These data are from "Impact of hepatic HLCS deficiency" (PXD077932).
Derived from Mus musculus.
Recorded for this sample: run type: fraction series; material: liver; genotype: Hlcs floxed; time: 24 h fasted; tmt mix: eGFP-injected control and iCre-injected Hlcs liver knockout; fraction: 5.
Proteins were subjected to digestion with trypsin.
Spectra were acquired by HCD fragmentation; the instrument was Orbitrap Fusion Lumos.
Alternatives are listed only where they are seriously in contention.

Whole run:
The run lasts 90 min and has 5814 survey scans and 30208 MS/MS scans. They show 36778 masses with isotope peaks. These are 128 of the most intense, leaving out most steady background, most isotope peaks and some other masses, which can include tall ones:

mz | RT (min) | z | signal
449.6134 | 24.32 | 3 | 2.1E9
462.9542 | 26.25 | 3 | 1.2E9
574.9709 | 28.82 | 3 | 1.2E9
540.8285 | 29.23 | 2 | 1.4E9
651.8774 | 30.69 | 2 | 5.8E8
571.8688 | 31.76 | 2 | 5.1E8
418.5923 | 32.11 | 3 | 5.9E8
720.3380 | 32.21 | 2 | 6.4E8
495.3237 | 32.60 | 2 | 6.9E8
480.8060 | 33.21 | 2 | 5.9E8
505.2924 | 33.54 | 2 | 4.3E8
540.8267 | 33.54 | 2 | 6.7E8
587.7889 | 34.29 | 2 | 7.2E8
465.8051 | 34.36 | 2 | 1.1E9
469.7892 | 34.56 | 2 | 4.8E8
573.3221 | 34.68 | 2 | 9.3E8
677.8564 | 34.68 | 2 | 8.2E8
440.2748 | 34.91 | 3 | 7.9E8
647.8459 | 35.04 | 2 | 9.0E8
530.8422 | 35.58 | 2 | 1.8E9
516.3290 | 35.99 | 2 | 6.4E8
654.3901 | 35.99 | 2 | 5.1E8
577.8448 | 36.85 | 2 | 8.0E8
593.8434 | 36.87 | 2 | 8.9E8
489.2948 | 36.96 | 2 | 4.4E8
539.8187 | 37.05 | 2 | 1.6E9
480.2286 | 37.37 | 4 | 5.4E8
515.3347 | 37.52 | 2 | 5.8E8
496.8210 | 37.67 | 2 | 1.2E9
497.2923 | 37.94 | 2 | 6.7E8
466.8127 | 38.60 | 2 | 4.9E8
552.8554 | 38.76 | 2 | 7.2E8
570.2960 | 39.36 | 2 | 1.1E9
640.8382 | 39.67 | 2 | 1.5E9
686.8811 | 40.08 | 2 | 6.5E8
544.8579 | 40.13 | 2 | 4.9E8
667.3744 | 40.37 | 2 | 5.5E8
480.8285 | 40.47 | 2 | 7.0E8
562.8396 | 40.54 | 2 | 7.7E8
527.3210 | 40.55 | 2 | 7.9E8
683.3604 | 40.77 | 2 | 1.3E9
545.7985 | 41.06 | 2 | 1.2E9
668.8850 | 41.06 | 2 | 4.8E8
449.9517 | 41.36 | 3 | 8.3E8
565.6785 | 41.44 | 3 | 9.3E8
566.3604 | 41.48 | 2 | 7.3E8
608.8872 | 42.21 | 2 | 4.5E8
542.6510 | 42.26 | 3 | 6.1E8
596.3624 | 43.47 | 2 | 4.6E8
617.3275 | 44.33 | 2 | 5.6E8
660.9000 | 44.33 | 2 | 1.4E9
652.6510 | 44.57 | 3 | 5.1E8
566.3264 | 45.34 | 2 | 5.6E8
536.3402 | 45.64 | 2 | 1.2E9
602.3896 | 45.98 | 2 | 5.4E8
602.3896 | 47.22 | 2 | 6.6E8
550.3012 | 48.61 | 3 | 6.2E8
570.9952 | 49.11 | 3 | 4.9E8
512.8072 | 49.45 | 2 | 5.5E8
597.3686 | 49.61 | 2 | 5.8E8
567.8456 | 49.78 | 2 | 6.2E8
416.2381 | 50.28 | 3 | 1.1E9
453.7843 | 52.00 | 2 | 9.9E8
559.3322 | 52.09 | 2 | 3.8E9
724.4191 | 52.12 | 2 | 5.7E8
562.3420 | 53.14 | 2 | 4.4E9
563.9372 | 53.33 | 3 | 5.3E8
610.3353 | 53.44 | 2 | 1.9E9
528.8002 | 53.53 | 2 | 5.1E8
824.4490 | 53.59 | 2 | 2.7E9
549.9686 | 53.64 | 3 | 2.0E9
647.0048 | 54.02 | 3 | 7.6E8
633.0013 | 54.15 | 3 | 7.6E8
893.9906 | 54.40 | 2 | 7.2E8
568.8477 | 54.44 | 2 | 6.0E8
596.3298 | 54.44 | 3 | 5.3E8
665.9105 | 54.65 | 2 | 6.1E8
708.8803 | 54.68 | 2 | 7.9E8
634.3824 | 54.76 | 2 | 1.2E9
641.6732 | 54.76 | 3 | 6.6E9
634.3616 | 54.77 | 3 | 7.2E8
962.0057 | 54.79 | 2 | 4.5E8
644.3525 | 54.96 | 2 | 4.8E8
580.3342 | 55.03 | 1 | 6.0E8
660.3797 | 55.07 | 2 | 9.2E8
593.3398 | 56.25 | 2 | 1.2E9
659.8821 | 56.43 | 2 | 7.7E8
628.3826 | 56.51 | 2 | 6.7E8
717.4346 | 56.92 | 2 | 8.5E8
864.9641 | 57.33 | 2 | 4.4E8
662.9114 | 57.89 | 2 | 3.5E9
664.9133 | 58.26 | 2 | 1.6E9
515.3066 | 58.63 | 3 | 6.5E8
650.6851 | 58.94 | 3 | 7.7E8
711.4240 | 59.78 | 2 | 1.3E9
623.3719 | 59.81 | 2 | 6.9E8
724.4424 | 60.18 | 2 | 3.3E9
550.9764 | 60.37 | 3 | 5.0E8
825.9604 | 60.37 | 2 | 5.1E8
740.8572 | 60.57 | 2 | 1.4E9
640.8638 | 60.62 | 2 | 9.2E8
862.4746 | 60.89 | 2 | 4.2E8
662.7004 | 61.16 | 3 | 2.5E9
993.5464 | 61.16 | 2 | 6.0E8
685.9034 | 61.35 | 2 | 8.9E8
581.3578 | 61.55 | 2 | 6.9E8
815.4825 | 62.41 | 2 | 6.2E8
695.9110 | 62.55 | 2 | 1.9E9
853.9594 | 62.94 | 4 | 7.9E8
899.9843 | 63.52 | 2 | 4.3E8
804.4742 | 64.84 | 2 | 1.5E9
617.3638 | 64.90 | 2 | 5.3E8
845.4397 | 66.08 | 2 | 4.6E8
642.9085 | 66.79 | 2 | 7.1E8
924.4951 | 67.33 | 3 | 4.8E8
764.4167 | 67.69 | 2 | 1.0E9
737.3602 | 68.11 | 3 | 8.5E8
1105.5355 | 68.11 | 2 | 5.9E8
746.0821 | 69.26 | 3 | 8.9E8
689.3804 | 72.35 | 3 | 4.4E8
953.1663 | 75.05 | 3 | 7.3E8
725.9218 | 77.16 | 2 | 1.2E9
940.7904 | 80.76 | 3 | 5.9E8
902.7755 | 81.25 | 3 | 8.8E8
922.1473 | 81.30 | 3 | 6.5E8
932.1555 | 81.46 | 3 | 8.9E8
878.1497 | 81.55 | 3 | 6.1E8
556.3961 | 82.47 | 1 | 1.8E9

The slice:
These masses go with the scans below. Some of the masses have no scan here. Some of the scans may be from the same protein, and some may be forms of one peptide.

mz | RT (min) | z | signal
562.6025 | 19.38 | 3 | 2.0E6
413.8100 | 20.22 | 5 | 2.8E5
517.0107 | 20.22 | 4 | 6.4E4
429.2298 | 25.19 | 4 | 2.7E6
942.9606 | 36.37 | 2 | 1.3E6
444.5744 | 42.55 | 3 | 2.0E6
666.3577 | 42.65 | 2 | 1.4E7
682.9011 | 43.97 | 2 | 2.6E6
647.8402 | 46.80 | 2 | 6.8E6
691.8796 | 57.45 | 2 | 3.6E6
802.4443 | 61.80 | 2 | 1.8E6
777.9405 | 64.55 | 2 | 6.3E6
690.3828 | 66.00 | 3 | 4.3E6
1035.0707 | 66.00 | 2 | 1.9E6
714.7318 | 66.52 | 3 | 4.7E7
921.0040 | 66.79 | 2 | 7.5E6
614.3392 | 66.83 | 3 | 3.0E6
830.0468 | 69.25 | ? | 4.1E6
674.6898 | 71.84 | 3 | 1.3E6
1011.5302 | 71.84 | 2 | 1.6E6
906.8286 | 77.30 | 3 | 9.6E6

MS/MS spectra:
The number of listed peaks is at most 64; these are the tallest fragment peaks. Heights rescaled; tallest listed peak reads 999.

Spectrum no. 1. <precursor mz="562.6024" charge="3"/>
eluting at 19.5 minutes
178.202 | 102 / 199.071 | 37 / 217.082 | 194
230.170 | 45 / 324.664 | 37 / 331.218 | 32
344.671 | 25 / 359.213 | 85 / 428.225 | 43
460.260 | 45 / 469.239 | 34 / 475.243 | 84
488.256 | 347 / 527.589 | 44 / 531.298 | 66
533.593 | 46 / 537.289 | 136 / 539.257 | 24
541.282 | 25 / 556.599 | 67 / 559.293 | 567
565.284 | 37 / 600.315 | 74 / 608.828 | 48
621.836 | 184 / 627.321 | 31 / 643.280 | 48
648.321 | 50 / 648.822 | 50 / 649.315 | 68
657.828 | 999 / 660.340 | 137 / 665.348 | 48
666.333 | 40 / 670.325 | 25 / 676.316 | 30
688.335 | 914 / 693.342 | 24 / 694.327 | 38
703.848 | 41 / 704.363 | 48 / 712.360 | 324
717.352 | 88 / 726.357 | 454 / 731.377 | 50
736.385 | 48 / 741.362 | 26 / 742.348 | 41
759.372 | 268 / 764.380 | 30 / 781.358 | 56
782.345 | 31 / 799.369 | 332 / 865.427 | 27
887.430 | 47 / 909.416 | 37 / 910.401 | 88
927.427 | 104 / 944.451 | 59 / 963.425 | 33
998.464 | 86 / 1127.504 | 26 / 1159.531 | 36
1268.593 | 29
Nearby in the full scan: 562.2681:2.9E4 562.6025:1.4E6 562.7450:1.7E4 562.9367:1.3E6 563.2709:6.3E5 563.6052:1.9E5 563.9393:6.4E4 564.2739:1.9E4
Explained peaks: 657.828 [b10 2+] | 688.335 [b4] | 559.293 [b3] | 726.357 [b11 2+] | 488.256 [b2] | 799.369 [y7] | 759.372 [b5] | 217.082 [y2-H2O] | 660.340 [a4] | 927.427 [y8] | 910.401 [y8-NH3] | 717.352 [b11-H2O 2+] | 998.464 [y9] | 359.213 [b1] | 600.315 [b9 2+] | 649.315 [b10-NH3 2+] | 556.599 [p-H2O 3+] | 531.298 [a3] | 944.451 [b7] | 781.358 [y7-H2O] | 648.822 [b10-H2O 2+] | 731.377 [a5] | 643.280 [y5] | 887.430 [b6] | 460.260 [a2] | 230.170 [intact tag] | 428.225 [int. GVRD] | 742.348 [y6] | 909.416 [y8-H2O] | 331.218 [a1] | 782.345 [y7-NH3] | 1127.504 [y10] | 741.362 [b5-H2O] | 670.325 [b4-H2O] | 541.282 [b3-H2O]
Candidate sequences:
  [TMT6plex]-EEAEAQGVRDHES: 0.99

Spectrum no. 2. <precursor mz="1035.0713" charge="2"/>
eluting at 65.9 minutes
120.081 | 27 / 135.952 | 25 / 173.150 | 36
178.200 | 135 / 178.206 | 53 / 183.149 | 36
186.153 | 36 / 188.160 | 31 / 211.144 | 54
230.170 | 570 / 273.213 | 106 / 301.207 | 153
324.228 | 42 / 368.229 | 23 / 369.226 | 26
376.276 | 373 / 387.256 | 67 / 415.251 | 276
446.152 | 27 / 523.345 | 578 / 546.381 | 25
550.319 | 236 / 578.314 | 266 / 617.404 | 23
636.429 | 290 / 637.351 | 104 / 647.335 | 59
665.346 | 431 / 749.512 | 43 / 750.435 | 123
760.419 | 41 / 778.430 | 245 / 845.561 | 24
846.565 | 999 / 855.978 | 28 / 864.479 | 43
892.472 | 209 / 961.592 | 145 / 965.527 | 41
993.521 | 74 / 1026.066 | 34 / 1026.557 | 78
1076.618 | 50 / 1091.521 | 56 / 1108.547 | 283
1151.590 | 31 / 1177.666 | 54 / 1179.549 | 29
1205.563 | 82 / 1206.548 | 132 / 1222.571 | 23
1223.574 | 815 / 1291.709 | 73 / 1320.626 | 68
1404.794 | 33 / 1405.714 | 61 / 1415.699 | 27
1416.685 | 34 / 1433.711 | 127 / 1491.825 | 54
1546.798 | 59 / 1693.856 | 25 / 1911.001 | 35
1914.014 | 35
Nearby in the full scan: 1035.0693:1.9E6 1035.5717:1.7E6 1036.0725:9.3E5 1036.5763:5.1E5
Explained peaks: 846.565 [y5] | 1223.574 [b9] | 523.345 [y2] | 230.170 [intact tag] | 665.346 [b4] | 376.276 [y1] | 636.429 [y3] | 1108.547 [b8] | 415.251 [b2] | 578.314 [b3] | 778.430 [b5] | 550.319 [a3] | 892.472 [b6] | 301.207 [b1] | 961.592 [y6] | 1206.548 [b9-NH3] | 1433.711 [b11] | 750.435 [a5] | 273.213 [a1] | 637.351 [y9-H2O 2+] | 1205.563 [b9-H2O] | 1026.557 [p-NH3 2+] | 993.521 [b7] | 1291.709 [y9] | 1320.626 [b10] | 387.256 [a2] | 1405.714 [a11] | 1546.798 [b12] | 647.335 [b4-H2O] | 1091.521 [b8-NH3] | 1491.825 [y11] | 1177.666 [y8] | 211.144 [int. PL] | 1076.618 [y7] | 749.512 [y4] | 864.479 [a6] | 324.228 [int. PLI] | 760.419 [b5-H2O] | 965.527 [a7] | 183.149 [int. PL-CO] | 1026.066 [p-H2O 2+] | 1416.685 [b11-NH3] | 1404.794 [y10] | 1415.699 [b11-H2O] | 446.152 [int. NTDD] | 120.081 [immonium F] | 1693.856 [b13]
Candidate sequences:
  [TMT6plex]-ANYSLNTDDPLIFK[TMT6plex]: 0.99

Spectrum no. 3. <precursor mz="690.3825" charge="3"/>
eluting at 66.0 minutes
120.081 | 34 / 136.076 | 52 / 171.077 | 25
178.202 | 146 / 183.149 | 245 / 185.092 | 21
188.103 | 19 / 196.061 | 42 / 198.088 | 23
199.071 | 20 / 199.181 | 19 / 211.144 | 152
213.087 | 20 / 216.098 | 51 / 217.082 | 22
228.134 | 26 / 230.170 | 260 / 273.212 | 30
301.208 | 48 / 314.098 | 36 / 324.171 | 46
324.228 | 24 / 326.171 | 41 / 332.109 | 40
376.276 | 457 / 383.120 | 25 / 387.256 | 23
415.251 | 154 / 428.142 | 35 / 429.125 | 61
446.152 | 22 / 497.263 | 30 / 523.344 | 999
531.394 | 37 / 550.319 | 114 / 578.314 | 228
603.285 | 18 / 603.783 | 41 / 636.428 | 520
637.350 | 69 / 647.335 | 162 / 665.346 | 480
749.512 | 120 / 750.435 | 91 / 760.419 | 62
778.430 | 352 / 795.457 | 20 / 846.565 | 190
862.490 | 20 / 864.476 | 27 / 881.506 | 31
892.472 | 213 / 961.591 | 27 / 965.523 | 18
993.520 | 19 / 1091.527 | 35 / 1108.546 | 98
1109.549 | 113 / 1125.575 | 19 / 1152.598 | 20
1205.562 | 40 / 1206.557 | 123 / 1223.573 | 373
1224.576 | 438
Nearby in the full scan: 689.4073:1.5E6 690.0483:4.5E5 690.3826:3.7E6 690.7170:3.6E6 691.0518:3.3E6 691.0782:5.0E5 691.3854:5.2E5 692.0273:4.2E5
The same neutral mass as scan 2, at another charge and at about the same time. The peaks in common include scan 2's b8, b9, y1, y2, y3, y4, y5 and y6.
Explained peaks: 523.344 [y2] | 636.428 [y3] | 665.346 [b4] | 376.276 [y1] | 1224.576 [b9 iso1] | 1223.573 [b9] | 778.430 [b5] | 230.170 [intact tag] | 183.149 [int. PL-CO] | 578.314 [b3] | 892.472 [b6] | 846.565 [y5] | 647.335 [b4-H2O] | 415.251 [b2] | 211.144 [int. PL] | 1206.557 [b9-NH3] | 749.512 [y4] | 550.319 [a3] | 1109.549 [b8 iso1] | 1108.546 [b8] | 750.435 [a5] | 637.350 [y9-H2O 2+] | 760.419 [b5-H2O] | 136.076 [immonium Y] | 216.098 [int. NT] | 301.208 [b1] | 326.171 [int. DPL] | 332.109 [int. TDD] | 1205.562 [b9-H2O] | 314.098 [int. TDD-H2O] | 1091.527 [b8-NH3] | 120.081 [immonium F] | 273.212 [a1] | 864.476 [a6] | 961.591 [y6] | 228.134 [int. LN] | 324.228 [int. PLI] | 198.088 [int. NT-H2O] | 387.256 [a2] | 446.152 [int. NTDD] | 217.082 [int. TD] | 185.092 [int. DP-CO] | 213.087 [int. DP] | 199.071 [int. TD-H2O] | 188.103 [int. NT-CO] | 993.520 [b7] | 965.523 [a7]
Candidate sequences:
  [TMT6plex]-ANYSLNTDDPLIFK[TMT6plex]: 0.99

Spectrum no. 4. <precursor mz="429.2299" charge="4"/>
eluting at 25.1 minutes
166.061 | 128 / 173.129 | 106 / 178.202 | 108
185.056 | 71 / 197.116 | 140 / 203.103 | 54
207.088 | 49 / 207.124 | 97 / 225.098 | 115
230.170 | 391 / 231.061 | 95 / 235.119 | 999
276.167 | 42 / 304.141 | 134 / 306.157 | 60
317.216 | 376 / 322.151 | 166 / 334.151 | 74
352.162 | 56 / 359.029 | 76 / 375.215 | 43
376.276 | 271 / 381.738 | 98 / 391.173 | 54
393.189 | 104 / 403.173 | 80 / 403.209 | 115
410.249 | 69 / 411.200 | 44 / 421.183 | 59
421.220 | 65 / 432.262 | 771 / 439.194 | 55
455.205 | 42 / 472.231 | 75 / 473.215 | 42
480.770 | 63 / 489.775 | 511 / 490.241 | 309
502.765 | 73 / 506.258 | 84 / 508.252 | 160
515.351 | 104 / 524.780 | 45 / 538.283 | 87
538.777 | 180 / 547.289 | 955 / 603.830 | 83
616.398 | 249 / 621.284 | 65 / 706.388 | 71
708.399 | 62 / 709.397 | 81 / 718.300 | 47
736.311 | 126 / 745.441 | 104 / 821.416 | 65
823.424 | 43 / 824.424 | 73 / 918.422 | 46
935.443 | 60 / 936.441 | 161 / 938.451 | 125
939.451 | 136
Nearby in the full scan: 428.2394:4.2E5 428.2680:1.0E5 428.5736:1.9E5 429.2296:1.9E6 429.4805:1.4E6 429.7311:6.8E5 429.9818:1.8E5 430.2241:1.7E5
Explained peaks: no ion series assigned
Candidate sequences: unassigned

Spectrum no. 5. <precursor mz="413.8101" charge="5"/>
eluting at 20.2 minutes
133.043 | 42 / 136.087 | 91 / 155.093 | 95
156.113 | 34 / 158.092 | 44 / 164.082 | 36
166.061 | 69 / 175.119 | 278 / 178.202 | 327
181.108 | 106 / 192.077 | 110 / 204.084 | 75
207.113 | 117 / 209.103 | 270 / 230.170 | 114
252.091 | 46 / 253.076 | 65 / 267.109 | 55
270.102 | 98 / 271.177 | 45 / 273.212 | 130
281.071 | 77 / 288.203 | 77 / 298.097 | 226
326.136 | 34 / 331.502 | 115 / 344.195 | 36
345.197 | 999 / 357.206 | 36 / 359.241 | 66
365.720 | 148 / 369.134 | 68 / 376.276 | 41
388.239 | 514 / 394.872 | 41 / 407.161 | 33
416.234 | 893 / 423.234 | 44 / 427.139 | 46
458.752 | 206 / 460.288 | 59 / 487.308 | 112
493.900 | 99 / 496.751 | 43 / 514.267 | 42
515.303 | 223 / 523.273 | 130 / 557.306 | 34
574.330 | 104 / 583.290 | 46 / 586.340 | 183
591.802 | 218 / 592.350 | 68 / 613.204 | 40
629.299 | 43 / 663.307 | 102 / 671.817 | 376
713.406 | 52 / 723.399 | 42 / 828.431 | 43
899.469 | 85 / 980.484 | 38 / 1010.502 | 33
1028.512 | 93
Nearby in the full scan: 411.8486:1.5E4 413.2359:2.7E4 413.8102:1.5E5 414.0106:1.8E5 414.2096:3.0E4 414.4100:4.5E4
Explained peaks: 345.197 [b1] | 416.234 [b2] | 388.239 [a2] | 671.817 [y11 2+] | 175.119 [y1] | 209.103 [int. AH] | 298.097 [int. HC[Carbamidomethyl]] | 515.303 [b3] | 591.802 [y10 2+] | 458.752 [y8 2+] | 586.340 [b4] | 365.720 [y6 2+] | 523.273 [y9 2+] | 230.170 [intact tag] | 487.308 [a3] | 181.108 [int. AH-CO] | 574.330 [y5] | 663.307 [y11-NH3 2+] | 493.900 [y12 3+] | 270.102 [int. HC[Carbamidomethyl]-CO] | 1028.512 [y9-NH3] | 899.469 [y8-NH3] | 288.203 [y2] | 369.134 [int. AHC[Carbamidomethyl]] | 359.241 [y3] | 460.288 [y4] | 267.109 [int. HE] | 713.406 [y6-NH3] | 583.290 [y10-NH3 2+] | 427.139 [int. C[Carbamidomethyl]HE] | 271.177 [y2-NH3] | 423.234 [y7 2+] | 158.092 [y1-NH3] | 828.431 [y7-NH3] | 514.267 [y9-H2O 2+] | 133.043 [immonium C(cam)] | 723.399 [b5] | 394.872 [y10 3+] | 357.206 [y6-NH3 2+] | 557.306 [y5-NH3]
Candidate sequences:
  [TMT6plex]-DAVAHC[Carbamidomethyl]HEADRNTALR: 0.99

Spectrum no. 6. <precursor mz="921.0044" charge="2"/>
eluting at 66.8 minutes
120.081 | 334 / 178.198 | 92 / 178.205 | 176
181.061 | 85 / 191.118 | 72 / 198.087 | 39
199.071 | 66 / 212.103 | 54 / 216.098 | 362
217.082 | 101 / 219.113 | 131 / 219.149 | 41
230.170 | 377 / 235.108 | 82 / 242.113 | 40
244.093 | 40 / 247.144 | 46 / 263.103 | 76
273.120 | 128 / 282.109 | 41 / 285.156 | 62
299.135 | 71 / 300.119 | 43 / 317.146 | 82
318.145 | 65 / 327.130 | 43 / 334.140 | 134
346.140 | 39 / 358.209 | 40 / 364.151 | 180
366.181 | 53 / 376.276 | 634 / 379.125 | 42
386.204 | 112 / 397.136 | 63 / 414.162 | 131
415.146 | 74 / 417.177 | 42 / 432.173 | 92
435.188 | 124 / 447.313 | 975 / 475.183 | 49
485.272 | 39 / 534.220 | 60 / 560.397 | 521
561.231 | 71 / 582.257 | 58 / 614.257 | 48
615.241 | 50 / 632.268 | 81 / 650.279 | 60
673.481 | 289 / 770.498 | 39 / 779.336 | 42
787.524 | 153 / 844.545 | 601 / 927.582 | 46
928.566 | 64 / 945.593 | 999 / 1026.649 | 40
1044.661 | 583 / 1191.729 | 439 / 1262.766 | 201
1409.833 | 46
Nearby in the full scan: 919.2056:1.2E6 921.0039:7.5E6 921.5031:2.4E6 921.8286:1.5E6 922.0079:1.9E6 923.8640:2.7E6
Explained peaks: 945.593 [y7] | 447.313 [y2] | 376.276 [y1] | 844.545 [y6] | 1044.661 [y8] | 560.397 [y3] | 1191.729 [y9] | 230.170 [intact tag] | 216.098 [b2] | 120.081 [immonium F] | 673.481 [y4] | 1262.766 [y10] | 364.151 [int. TDF] | 787.524 [y5] | 334.140 [int. DFA] | 219.113 [int. FA] | 414.162 [b4-H2O] | 273.120 [int. TGN] | 435.188 [int. TDFA] | 386.204 [int. TGNL] | 217.082 [int. TD] | 432.173 [b4] | 317.146 [b3] | 235.108 [int. DF-CO] | 632.268 [b6-H2O] | 263.103 [int. DF] | 415.146 [b4-NH3] | 191.118 [int. FA-CO] | 561.231 [b5-H2O] | 299.135 [b3-H2O] | 199.071 [b2-NH3] | 928.566 [y7-NH3] | 285.156 [int. GNL] | 650.279 [b6] | 366.181 [int. FAF] | 1409.833 [y11] | 247.144 [int. FV] | 927.582 [y7-H2O] | 300.119 [b3-NH3] | 779.336 [b7-H2O] | 219.149 [int. FV-CO] | 1026.649 [y8-H2O] | 770.498 [y5-NH3] | 346.140 [int. TDF-H2O] | 198.087 [b2-H2O]
Candidate sequences:
  SQTDFAFVTGNLIAK[TMT6plex]: 0.99

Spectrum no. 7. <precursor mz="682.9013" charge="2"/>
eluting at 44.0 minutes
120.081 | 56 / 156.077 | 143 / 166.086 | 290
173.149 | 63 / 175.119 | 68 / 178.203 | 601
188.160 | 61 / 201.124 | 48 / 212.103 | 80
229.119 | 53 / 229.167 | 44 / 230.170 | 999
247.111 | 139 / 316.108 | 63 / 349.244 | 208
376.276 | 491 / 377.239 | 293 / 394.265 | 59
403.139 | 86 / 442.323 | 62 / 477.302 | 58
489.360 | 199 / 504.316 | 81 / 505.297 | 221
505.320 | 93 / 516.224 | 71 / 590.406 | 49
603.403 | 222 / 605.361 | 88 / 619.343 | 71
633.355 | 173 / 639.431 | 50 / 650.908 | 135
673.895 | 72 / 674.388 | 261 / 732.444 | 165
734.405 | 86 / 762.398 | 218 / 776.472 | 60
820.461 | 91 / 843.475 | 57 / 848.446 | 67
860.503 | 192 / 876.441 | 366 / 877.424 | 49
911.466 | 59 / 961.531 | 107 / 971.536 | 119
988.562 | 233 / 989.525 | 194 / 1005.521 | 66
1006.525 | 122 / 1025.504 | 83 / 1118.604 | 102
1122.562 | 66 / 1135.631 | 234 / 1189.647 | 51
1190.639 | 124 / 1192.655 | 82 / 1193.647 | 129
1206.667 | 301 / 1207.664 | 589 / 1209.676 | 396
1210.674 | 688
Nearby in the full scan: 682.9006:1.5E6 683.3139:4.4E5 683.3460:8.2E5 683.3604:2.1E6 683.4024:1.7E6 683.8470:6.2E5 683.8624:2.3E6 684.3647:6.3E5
Explained peaks: 230.170 [intact tag] | 376.276 [y1] | 876.441 [b5] | 377.239 [b1] | 674.388 [p-NH3 2+] | 988.562 [y6] | 603.403 [y3] | 505.297 [b2] | 762.398 [b4] | 349.244 [a1] | 489.360 [y2] | 989.525 [b6] | 860.503 [y5] | 633.355 [b3] | 732.444 [y4] | 971.536 [y6-NH3] | 961.531 [a6] | 605.361 [a3] | 734.405 [a4] | 673.895 [p-H2O 2+] | 848.446 [a5] | 477.302 [a2] | 843.475 [y5-NH3] | 120.081 [immonium F]
Candidate sequences:
  [TMT6plex]-FQQENLK[TMT6plex]: 0.99

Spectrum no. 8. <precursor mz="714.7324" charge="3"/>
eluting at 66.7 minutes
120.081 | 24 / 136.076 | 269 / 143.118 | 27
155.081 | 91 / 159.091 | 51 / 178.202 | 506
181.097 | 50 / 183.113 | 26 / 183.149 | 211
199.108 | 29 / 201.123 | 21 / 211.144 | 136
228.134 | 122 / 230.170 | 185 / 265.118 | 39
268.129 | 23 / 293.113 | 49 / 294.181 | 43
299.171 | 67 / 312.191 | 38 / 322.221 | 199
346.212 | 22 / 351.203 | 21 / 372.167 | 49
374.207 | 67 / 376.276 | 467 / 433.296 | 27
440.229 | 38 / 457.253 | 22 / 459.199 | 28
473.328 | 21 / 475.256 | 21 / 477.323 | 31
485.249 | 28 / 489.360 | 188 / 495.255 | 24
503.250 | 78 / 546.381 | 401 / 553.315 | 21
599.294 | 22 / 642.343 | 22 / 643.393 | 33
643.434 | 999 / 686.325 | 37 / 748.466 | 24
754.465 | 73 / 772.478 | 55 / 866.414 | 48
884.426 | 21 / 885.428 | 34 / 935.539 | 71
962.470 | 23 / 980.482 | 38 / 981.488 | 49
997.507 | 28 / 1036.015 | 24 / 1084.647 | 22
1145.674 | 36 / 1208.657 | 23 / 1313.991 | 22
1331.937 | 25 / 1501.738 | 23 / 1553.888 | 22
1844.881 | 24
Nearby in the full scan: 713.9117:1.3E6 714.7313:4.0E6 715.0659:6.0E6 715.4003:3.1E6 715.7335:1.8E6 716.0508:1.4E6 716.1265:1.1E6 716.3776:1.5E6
Explained peaks: no ion series assigned
Candidate sequences: no peptide assigned

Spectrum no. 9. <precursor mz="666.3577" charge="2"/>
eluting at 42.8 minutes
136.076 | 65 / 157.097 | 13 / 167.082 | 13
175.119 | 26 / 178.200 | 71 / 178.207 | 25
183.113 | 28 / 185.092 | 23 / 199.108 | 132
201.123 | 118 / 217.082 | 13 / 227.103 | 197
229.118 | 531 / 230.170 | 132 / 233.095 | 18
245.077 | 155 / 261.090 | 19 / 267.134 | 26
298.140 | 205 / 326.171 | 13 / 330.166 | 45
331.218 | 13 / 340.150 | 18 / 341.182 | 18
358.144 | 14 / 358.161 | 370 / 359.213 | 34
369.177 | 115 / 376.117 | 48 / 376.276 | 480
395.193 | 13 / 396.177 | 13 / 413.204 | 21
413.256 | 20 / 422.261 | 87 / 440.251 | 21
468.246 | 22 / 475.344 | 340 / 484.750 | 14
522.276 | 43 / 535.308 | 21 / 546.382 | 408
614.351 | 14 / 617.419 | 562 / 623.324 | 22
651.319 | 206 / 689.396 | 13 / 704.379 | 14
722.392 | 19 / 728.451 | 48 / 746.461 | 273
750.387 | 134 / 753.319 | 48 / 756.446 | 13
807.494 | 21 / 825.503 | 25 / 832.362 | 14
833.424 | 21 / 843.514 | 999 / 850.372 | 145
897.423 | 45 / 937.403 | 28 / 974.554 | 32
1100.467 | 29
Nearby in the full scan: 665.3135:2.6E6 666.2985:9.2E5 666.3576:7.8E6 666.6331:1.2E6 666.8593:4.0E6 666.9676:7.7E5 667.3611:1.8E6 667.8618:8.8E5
Explained peaks: 843.514 [y6] | 617.419 [y4] | 229.118 [b2] | 376.276 [y1] | 546.382 [y3] | 358.161 [b3] | 475.344 [y2] | 746.461 [y5] | 298.140 [int. PEA] | 227.103 [int. PE] | 245.077 [int. DE] | 199.108 [int. PE-CO] | 230.170 [intact tag] | 201.123 [a2] | 369.177 [int. PEAA] | 422.261 [y6 2+] | 728.451 [y5-H2O] | 376.117 [int. DEM] | 330.166 [a3] | 974.554 [y7] | 825.503 [y6-H2O] | 468.246 [int. PEAAV] | 413.256 [y6-H2O 2+] | 261.090 [int. EM] | 233.095 [int. EM-CO] | 340.150 [b3-H2O] | 358.144 [int. EMP] | 217.082 [int. DE-CO]
Candidate sequences:
  IDEMPEAAVK[TMT6plex]: 0.99

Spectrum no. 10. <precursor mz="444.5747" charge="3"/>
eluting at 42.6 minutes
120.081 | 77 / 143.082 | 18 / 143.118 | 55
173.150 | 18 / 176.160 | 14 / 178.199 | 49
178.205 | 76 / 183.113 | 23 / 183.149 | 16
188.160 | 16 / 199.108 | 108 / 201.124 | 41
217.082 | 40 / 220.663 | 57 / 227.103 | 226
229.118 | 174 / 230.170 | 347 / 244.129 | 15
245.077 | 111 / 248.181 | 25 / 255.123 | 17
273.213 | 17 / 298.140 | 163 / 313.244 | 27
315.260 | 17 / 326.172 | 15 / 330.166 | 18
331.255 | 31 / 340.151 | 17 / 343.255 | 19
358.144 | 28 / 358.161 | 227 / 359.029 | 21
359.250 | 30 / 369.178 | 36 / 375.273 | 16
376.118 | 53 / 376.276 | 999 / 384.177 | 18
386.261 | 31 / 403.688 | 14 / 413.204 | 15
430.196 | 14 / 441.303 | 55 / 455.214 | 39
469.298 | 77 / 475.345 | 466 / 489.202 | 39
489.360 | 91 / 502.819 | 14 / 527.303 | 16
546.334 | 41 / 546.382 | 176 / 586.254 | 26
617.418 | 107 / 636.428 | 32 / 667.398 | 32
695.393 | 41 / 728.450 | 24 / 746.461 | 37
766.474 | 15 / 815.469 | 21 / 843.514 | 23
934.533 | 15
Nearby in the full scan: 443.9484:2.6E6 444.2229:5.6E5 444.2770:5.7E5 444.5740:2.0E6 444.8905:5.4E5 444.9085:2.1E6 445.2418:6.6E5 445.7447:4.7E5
The same neutral mass as scan 9, at another charge and at about the same time. Shared peaks include scan 9's b2, b3, y1, y2, y3, y4, y5 and y6.
Explained peaks: 376.276 [y1] | 475.345 [y2] | 230.170 [intact tag] | 358.161 [b3] | 227.103 [int. PE] | 546.382 [y3] | 229.118 [b2] | 298.140 [int. PEA] | 245.077 [int. DE] | 199.108 [int. PE-CO] | 617.418 [y4] | 376.118 [int. DEM] | 201.124 [a2] | 217.082 [int. DE-CO] | 489.202 [b4] | 746.461 [y5] | 369.178 [int. PEAA] | 359.250 [y1-NH3] | 358.144 [int. EMP] | 586.254 [b5] | 728.450 [y5-H2O] | 843.514 [y6] | 143.082 [int. AA] | 330.166 [a3] | 340.151 [b3-H2O]
Candidate sequences:
  IDEMPEAAVK[TMT6plex]: 0.99

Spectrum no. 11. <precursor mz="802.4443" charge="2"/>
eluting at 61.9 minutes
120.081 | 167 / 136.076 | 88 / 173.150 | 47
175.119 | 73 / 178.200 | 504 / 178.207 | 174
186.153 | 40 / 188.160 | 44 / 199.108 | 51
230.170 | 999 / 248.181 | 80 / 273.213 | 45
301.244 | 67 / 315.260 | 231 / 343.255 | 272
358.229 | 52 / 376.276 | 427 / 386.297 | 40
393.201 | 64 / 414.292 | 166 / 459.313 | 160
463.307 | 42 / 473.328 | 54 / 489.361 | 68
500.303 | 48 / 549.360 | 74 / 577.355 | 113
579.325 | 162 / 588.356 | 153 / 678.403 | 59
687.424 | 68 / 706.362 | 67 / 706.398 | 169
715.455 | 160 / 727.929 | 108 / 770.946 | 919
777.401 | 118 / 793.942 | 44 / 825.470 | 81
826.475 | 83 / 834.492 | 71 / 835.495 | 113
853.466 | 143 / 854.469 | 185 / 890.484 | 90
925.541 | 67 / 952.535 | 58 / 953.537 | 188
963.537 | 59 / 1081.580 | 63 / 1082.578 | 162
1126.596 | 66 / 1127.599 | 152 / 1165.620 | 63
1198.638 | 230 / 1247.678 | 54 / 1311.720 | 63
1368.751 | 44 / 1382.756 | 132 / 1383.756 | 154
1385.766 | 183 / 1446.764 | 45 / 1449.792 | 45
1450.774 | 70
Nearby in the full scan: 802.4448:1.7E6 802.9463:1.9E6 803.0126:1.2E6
Explained peaks: 230.170 [intact tag] | 376.276 [y1] | 343.255 [b1] | 315.260 [a1] | 706.398 [b4] | 120.081 [immonium F] | 414.292 [b2] | 459.313 [y2-CH4SO] | 588.356 [y3-CH4SO] | 853.466 [b5] | 577.355 [b3] | 136.076 [immonium Y] | 826.475 [a5 iso1] | 825.470 [a5] | 549.360 [a3] | 834.492 [y5-CH4SO] | 687.424 [y4-CH4SO] | 1126.596 [y7-CH4SO] | 1081.580 [b7] | 678.403 [a4] | 963.537 [y6-CH4SO] | 952.535 [b6] | 386.297 [a2]
Candidate sequences:
  [TMT6plex]-IAYEFVEM[Oxidation]K[TMT6plex]: 0.99

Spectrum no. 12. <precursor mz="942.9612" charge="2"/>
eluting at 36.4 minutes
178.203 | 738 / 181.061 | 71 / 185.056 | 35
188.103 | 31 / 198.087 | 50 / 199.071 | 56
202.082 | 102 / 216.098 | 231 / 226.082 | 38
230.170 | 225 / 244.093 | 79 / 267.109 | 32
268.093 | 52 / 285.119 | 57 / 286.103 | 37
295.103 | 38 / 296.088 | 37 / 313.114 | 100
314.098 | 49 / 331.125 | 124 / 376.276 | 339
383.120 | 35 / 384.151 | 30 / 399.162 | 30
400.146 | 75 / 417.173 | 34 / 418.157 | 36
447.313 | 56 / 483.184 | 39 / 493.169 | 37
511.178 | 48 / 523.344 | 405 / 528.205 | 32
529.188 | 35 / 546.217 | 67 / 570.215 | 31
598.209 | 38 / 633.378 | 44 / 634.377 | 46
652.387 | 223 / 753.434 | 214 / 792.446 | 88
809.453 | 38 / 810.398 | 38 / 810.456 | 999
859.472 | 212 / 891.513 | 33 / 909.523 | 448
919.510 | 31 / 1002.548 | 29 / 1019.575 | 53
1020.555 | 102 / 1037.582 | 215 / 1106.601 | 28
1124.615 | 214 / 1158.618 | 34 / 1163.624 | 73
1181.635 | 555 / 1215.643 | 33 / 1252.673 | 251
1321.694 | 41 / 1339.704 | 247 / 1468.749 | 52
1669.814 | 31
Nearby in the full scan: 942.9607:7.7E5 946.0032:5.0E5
Explained peaks: 810.456 [y5] | 1181.635 [y9] | 909.523 [y6] | 523.344 [y2] | 376.276 [y1] | 1252.673 [y10] | 1339.704 [y11] | 216.098 [b2] | 230.170 [intact tag] | 652.387 [y3] | 1037.582 [y7] | 753.434 [y4] | 1124.615 [y8] | 331.125 [int. SNE] | 1020.555 [y7-NH3] | 202.082 [int. SN] | 313.114 [int. SNE-H2O] | 792.446 [y5-H2O] | 244.093 [int. NE] | 400.146 [b4-NH3] | 1163.624 [y9-H2O] | 546.217 [b5] | 285.119 [b3-H2O] | 199.071 [b2-NH3] | 1019.575 [y7-H2O] | 1468.749 [y12] | 198.087 [b2-H2O] | 634.377 [y3-H2O] | 1321.694 [y11-H2O] | 226.082 [int. NE-H2O] | 286.103 [b3-NH3] | 418.157 [int. SNES] | 529.188 [b5-NH3] | 417.173 [b4] | 891.513 [y6-H2O] | 528.205 [b5-H2O] | 1669.814 [y14] | 188.103 [a2] | 399.162 [b4-H2O] | 1106.601 [y8-H2O]
Candidate sequences:
  SQSNESAGSQVGTEFK[TMT6plex]: 0.99

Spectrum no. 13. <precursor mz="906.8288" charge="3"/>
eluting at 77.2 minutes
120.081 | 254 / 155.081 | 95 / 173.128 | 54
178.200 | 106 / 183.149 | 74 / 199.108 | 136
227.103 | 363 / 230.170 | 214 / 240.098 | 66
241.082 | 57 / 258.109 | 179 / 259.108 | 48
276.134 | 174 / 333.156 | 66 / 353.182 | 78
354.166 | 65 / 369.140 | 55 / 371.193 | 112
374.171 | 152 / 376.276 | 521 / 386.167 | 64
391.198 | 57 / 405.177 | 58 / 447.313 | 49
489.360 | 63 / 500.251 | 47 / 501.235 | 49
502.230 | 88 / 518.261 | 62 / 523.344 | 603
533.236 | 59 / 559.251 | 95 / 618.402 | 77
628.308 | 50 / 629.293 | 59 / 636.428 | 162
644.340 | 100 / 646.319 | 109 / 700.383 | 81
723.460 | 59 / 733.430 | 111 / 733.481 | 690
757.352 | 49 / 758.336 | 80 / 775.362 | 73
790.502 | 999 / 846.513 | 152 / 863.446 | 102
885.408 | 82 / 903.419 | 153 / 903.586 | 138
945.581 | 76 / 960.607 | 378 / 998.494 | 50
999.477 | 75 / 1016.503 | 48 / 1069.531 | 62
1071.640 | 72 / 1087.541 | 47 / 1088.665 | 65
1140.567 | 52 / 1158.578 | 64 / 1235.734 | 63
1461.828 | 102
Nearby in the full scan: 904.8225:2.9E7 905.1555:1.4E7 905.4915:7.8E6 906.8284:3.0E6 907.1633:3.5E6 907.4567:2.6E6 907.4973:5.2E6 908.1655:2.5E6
Explained peaks: 790.502 [y5] | 733.481 [y4] | 523.344 [y2] | 376.276 [y1] | 960.607 [y7] | 227.103 [int. PE] | 120.081 [immonium F] | 230.170 [intact tag] | 258.109 [b2] | 276.134 [int. FQ] | 636.428 [y3] | 903.419 [b7] | 374.171 [int. PEF] | 903.586 [y6] | 199.108 [int. PE-CO] | 371.193 [b3] | 646.319 [b5] | 1461.828 [y11] | 155.081 [int. GP] | 559.251 [int. PEFQG] | 502.230 [int. PEFQ] | 885.408 [b7-H2O] | 758.336 [b6-NH3] | 353.182 [b3-H2O] | 999.477 [b8-NH3] | 775.362 [b6] | 1071.640 [y8-NH3] | 333.156 [int. FQG] | 240.098 [b2-H2O] | 354.166 [b3-NH3] | 1088.665 [y8] | 1158.578 [b10] | 386.167 [int. QEQ] | 1235.734 [y9] | 518.261 [b4] | 1069.531 [b9-H2O] | 629.293 [b5-NH3] | 533.236 [int. FQEQ] | 405.177 [int. FQE] | 241.082 [b2-NH3] | 1140.567 [b10-H2O] | 628.308 [b5-H2O] | 998.494 [b8-H2O] | 501.235 [b4-NH3] | 757.352 [b6-H2O] | 1016.503 [b8] | 500.251 [b4-H2O] | 1087.541 [b9]
Candidate sequences:
  QEIFQEQLAAVPEFQGLGPLFK[TMT6plex]: 0.99

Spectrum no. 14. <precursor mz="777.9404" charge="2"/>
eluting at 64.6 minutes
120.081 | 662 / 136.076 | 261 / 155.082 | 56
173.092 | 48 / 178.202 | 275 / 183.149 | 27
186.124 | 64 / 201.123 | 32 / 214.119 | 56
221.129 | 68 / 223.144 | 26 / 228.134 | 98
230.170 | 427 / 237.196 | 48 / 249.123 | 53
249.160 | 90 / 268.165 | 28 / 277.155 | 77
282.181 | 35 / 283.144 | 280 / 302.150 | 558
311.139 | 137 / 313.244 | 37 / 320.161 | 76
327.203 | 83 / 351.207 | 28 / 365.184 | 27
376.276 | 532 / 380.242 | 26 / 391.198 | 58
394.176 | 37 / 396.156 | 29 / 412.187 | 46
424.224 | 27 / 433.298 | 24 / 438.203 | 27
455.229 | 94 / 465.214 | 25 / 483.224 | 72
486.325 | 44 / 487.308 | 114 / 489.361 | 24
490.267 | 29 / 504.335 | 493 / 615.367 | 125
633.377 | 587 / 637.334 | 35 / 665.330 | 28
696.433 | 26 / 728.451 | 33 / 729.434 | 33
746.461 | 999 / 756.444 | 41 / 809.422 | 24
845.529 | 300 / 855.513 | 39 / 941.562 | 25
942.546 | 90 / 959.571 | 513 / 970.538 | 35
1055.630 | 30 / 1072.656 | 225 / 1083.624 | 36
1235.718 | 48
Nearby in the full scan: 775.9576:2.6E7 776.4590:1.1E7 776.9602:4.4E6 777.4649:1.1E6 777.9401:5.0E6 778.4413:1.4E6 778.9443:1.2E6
Explained peaks: 746.461 [y4] | 120.081 [immonium F] | 633.377 [y3] | 302.150 [b3-H2O] | 376.276 [y1] | 959.571 [y6] | 504.335 [y2] | 230.170 [intact tag] | 845.529 [y5] | 283.144 [int. FY-CO] | 136.076 [immonium Y] | 1072.656 [y7] | 311.139 [int. FY] | 615.367 [y3-H2O] | 487.308 [y2-NH3] | 228.134 [int. LN] | 455.229 [a4] | 249.160 [int. YL-CO] | 942.546 [y6-NH3] | 327.203 [int. LNV] | 277.155 [int. YL] | 320.161 [b3] | 483.224 [b4] | 221.129 [int. TF-CO] | 186.124 [int. NV-CO] | 391.198 [int. YLN] | 214.119 [int. NV] | 155.082 [b2-H2O] | 249.123 [int. TF] | 173.092 [b2] | 1235.718 [y8] | 412.187 [int. TFY] | 486.325 [y2-H2O] | 394.176 [int. TFY-H2O] | 728.451 [y4-H2O] | 729.434 [y4-NH3] | 1055.630 [y7-NH3] | 490.267 [int. YLNV] | 424.224 [int. FYL] | 941.562 [y6-H2O] | 465.214 [b4-H2O] | 809.422 [b7]
Candidate sequences:
  ATFYLNVLEQK[TMT6plex]: 0.99

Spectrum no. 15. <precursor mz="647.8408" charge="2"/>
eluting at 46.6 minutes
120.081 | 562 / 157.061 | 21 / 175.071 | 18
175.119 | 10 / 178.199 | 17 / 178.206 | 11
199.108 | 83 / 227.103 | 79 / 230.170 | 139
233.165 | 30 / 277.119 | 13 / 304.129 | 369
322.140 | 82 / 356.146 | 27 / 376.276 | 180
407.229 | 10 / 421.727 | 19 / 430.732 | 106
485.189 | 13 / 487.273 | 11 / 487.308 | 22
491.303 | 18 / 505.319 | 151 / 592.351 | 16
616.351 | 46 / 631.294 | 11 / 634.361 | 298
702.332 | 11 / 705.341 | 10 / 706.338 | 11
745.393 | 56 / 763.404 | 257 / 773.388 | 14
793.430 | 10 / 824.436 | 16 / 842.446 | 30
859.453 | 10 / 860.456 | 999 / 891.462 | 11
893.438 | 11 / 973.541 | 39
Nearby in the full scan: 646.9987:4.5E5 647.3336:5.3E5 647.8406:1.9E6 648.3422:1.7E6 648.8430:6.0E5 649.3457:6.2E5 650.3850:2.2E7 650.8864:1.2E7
Explained peaks: 860.456 [y5] | 120.081 [immonium F] | 304.129 [b3-H2O] | 634.361 [y3] | 763.404 [y4] | 376.276 [y1] | 505.319 [y2] | 230.170 [intact tag] | 430.732 [y5 2+] | 199.108 [int. PE-CO] | 322.140 [b3] | 227.103 [int. PE] | 745.393 [y4-H2O] | 616.351 [y3-H2O] | 973.541 [y6] | 842.446 [y5-H2O] | 356.146 [int. PEE] | 487.308 [y2-H2O] | 157.061 [b2-H2O] | 421.727 [y5-H2O 2+] | 175.071 [b2] | 485.189 [int. PEEE] | 487.273 [y6 2+]
Candidate sequences:
  SSFLPEEEK[TMT6plex]: 0.99

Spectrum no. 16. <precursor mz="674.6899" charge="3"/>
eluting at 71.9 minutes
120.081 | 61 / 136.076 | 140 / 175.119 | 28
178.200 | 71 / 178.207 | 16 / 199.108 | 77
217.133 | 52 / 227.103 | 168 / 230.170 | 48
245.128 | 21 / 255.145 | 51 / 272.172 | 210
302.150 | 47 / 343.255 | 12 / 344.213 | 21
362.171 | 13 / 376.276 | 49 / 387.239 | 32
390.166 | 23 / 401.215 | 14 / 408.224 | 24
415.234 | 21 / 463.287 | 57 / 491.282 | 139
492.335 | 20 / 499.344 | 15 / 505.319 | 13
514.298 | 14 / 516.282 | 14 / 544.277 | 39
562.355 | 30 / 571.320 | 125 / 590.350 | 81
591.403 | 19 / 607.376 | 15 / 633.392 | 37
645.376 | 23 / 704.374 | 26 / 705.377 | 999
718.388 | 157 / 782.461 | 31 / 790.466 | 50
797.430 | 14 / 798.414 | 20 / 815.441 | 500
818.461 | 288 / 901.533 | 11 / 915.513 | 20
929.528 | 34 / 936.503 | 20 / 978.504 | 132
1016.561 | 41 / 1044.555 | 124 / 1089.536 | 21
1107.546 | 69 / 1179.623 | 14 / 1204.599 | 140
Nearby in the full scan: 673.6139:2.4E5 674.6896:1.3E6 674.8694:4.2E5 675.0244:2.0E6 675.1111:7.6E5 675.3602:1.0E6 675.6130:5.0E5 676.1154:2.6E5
Explained peaks: 705.377 [b5] | 815.441 [y7] | 818.461 [b6] | 272.172 [y2] | 227.103 [int. PE] | 718.388 [y6] | 1204.599 [y10] | 136.076 [immonium Y] | 491.282 [b3] | 978.504 [y8] | 571.320 [y5] | 1044.555 [b8] | 590.350 [b4] | 199.108 [int. PE-CO] | 1107.546 [y9] | 120.081 [immonium F] | 463.287 [a3] | 217.133 [int. PF-CO] | 255.145 [y2-NH3] | 790.466 [a6] | 230.170 [intact tag] | 302.150 [int. PFG] | 1016.561 [a8] | 544.277 [int. PFGLE] | 562.355 [a4] | 175.119 [y1] | 408.224 [y7 2+] | 390.166 [int. PEY] | 415.234 [int. PFGL] | 1089.536 [y9-H2O] | 344.213 [b2] | 245.128 [int. PF] | 915.513 [b7] | 798.414 [y7-NH3] | 401.215 [y3] | 797.430 [y7-H2O] | 514.298 [y4] | 362.171 [int. FVD]
Candidate sequences:
  [TMT6plex]-GGFVDLPEYPFGLEPR: 0.99

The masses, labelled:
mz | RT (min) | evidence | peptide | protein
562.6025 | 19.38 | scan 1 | [TMT6plex]-EEAEAQGVRDHES | Hdgf
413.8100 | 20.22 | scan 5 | [TMT6plex]-DAVAHC[Carbamidomethyl]HEADRNTALR | Ranbp2
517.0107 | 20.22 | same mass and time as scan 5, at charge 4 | [TMT6plex]-DAVAHC[Carbamidomethyl]HEADRNTALR | Ranbp2
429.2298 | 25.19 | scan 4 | unknown | -
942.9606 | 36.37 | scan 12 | SQSNESAGSQVGTEFK[TMT6plex] | Ranbp2
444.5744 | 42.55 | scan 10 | IDEMPEAAVK[TMT6plex] | Hdgf
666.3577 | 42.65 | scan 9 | IDEMPEAAVK[TMT6plex] | Hdgf
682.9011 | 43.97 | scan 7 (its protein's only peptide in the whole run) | [TMT6plex]-FQQENLK[TMT6plex] | Pik3ap1 (rests on one peptide)
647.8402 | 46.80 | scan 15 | SSFLPEEEK[TMT6plex] | Ada
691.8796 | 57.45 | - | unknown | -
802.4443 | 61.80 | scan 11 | [TMT6plex]-IAYEFVEM[Oxidation]K[TMT6plex] | Ada
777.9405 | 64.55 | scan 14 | ATFYLNVLEQK[TMT6plex] | Copg1
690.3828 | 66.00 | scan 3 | [TMT6plex]-ANYSLNTDDPLIFK[TMT6plex] | Ada
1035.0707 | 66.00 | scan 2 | [TMT6plex]-ANYSLNTDDPLIFK[TMT6plex] | Ada
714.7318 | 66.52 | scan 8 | unknown | -
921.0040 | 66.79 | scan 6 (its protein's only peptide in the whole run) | SQTDFAFVTGNLIAK[TMT6plex] | Pafah2 (rests on one peptide)
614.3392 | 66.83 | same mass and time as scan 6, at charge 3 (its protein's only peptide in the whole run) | SQTDFAFVTGNLIAK[TMT6plex] | Pafah2 (rests on one peptide)
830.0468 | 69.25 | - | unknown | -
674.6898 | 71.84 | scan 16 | [TMT6plex]-GGFVDLPEYPFGLEPR | Bhmt2
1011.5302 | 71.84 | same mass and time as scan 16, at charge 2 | [TMT6plex]-GGFVDLPEYPFGLEPR | Bhmt2
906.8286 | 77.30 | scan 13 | QEIFQEQLAAVPEFQGLGPLFK[TMT6plex] | Copg1

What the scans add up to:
- Scans 1, 9 and 10: 2 peptides of Hepatoma-derived growth factor (Hdgf, P51859). These scans cover residues 30-39 and 224-236 of its 237 residues.
- Scans 2, 3, 11 and 15: 3 peptides of Adenosine deaminase (Ada, P03958). These scans cover residues 82-90, 288-301 and 332-340 of its 352 residues.
- Scans 5 and 12: 2 peptides of E3 SUMO-protein ligase RanBP2 (Ranbp2, Q9ERU9). These scans cover residues 183-198 and 1662-1677 of its 3053 residues.
- Scans 13 and 14: 2 peptides of Coatomer subunit gamma-1 (Copg1, Q9QZE5). These scans cover residues 528-538 and 610-631 of its 874 residues.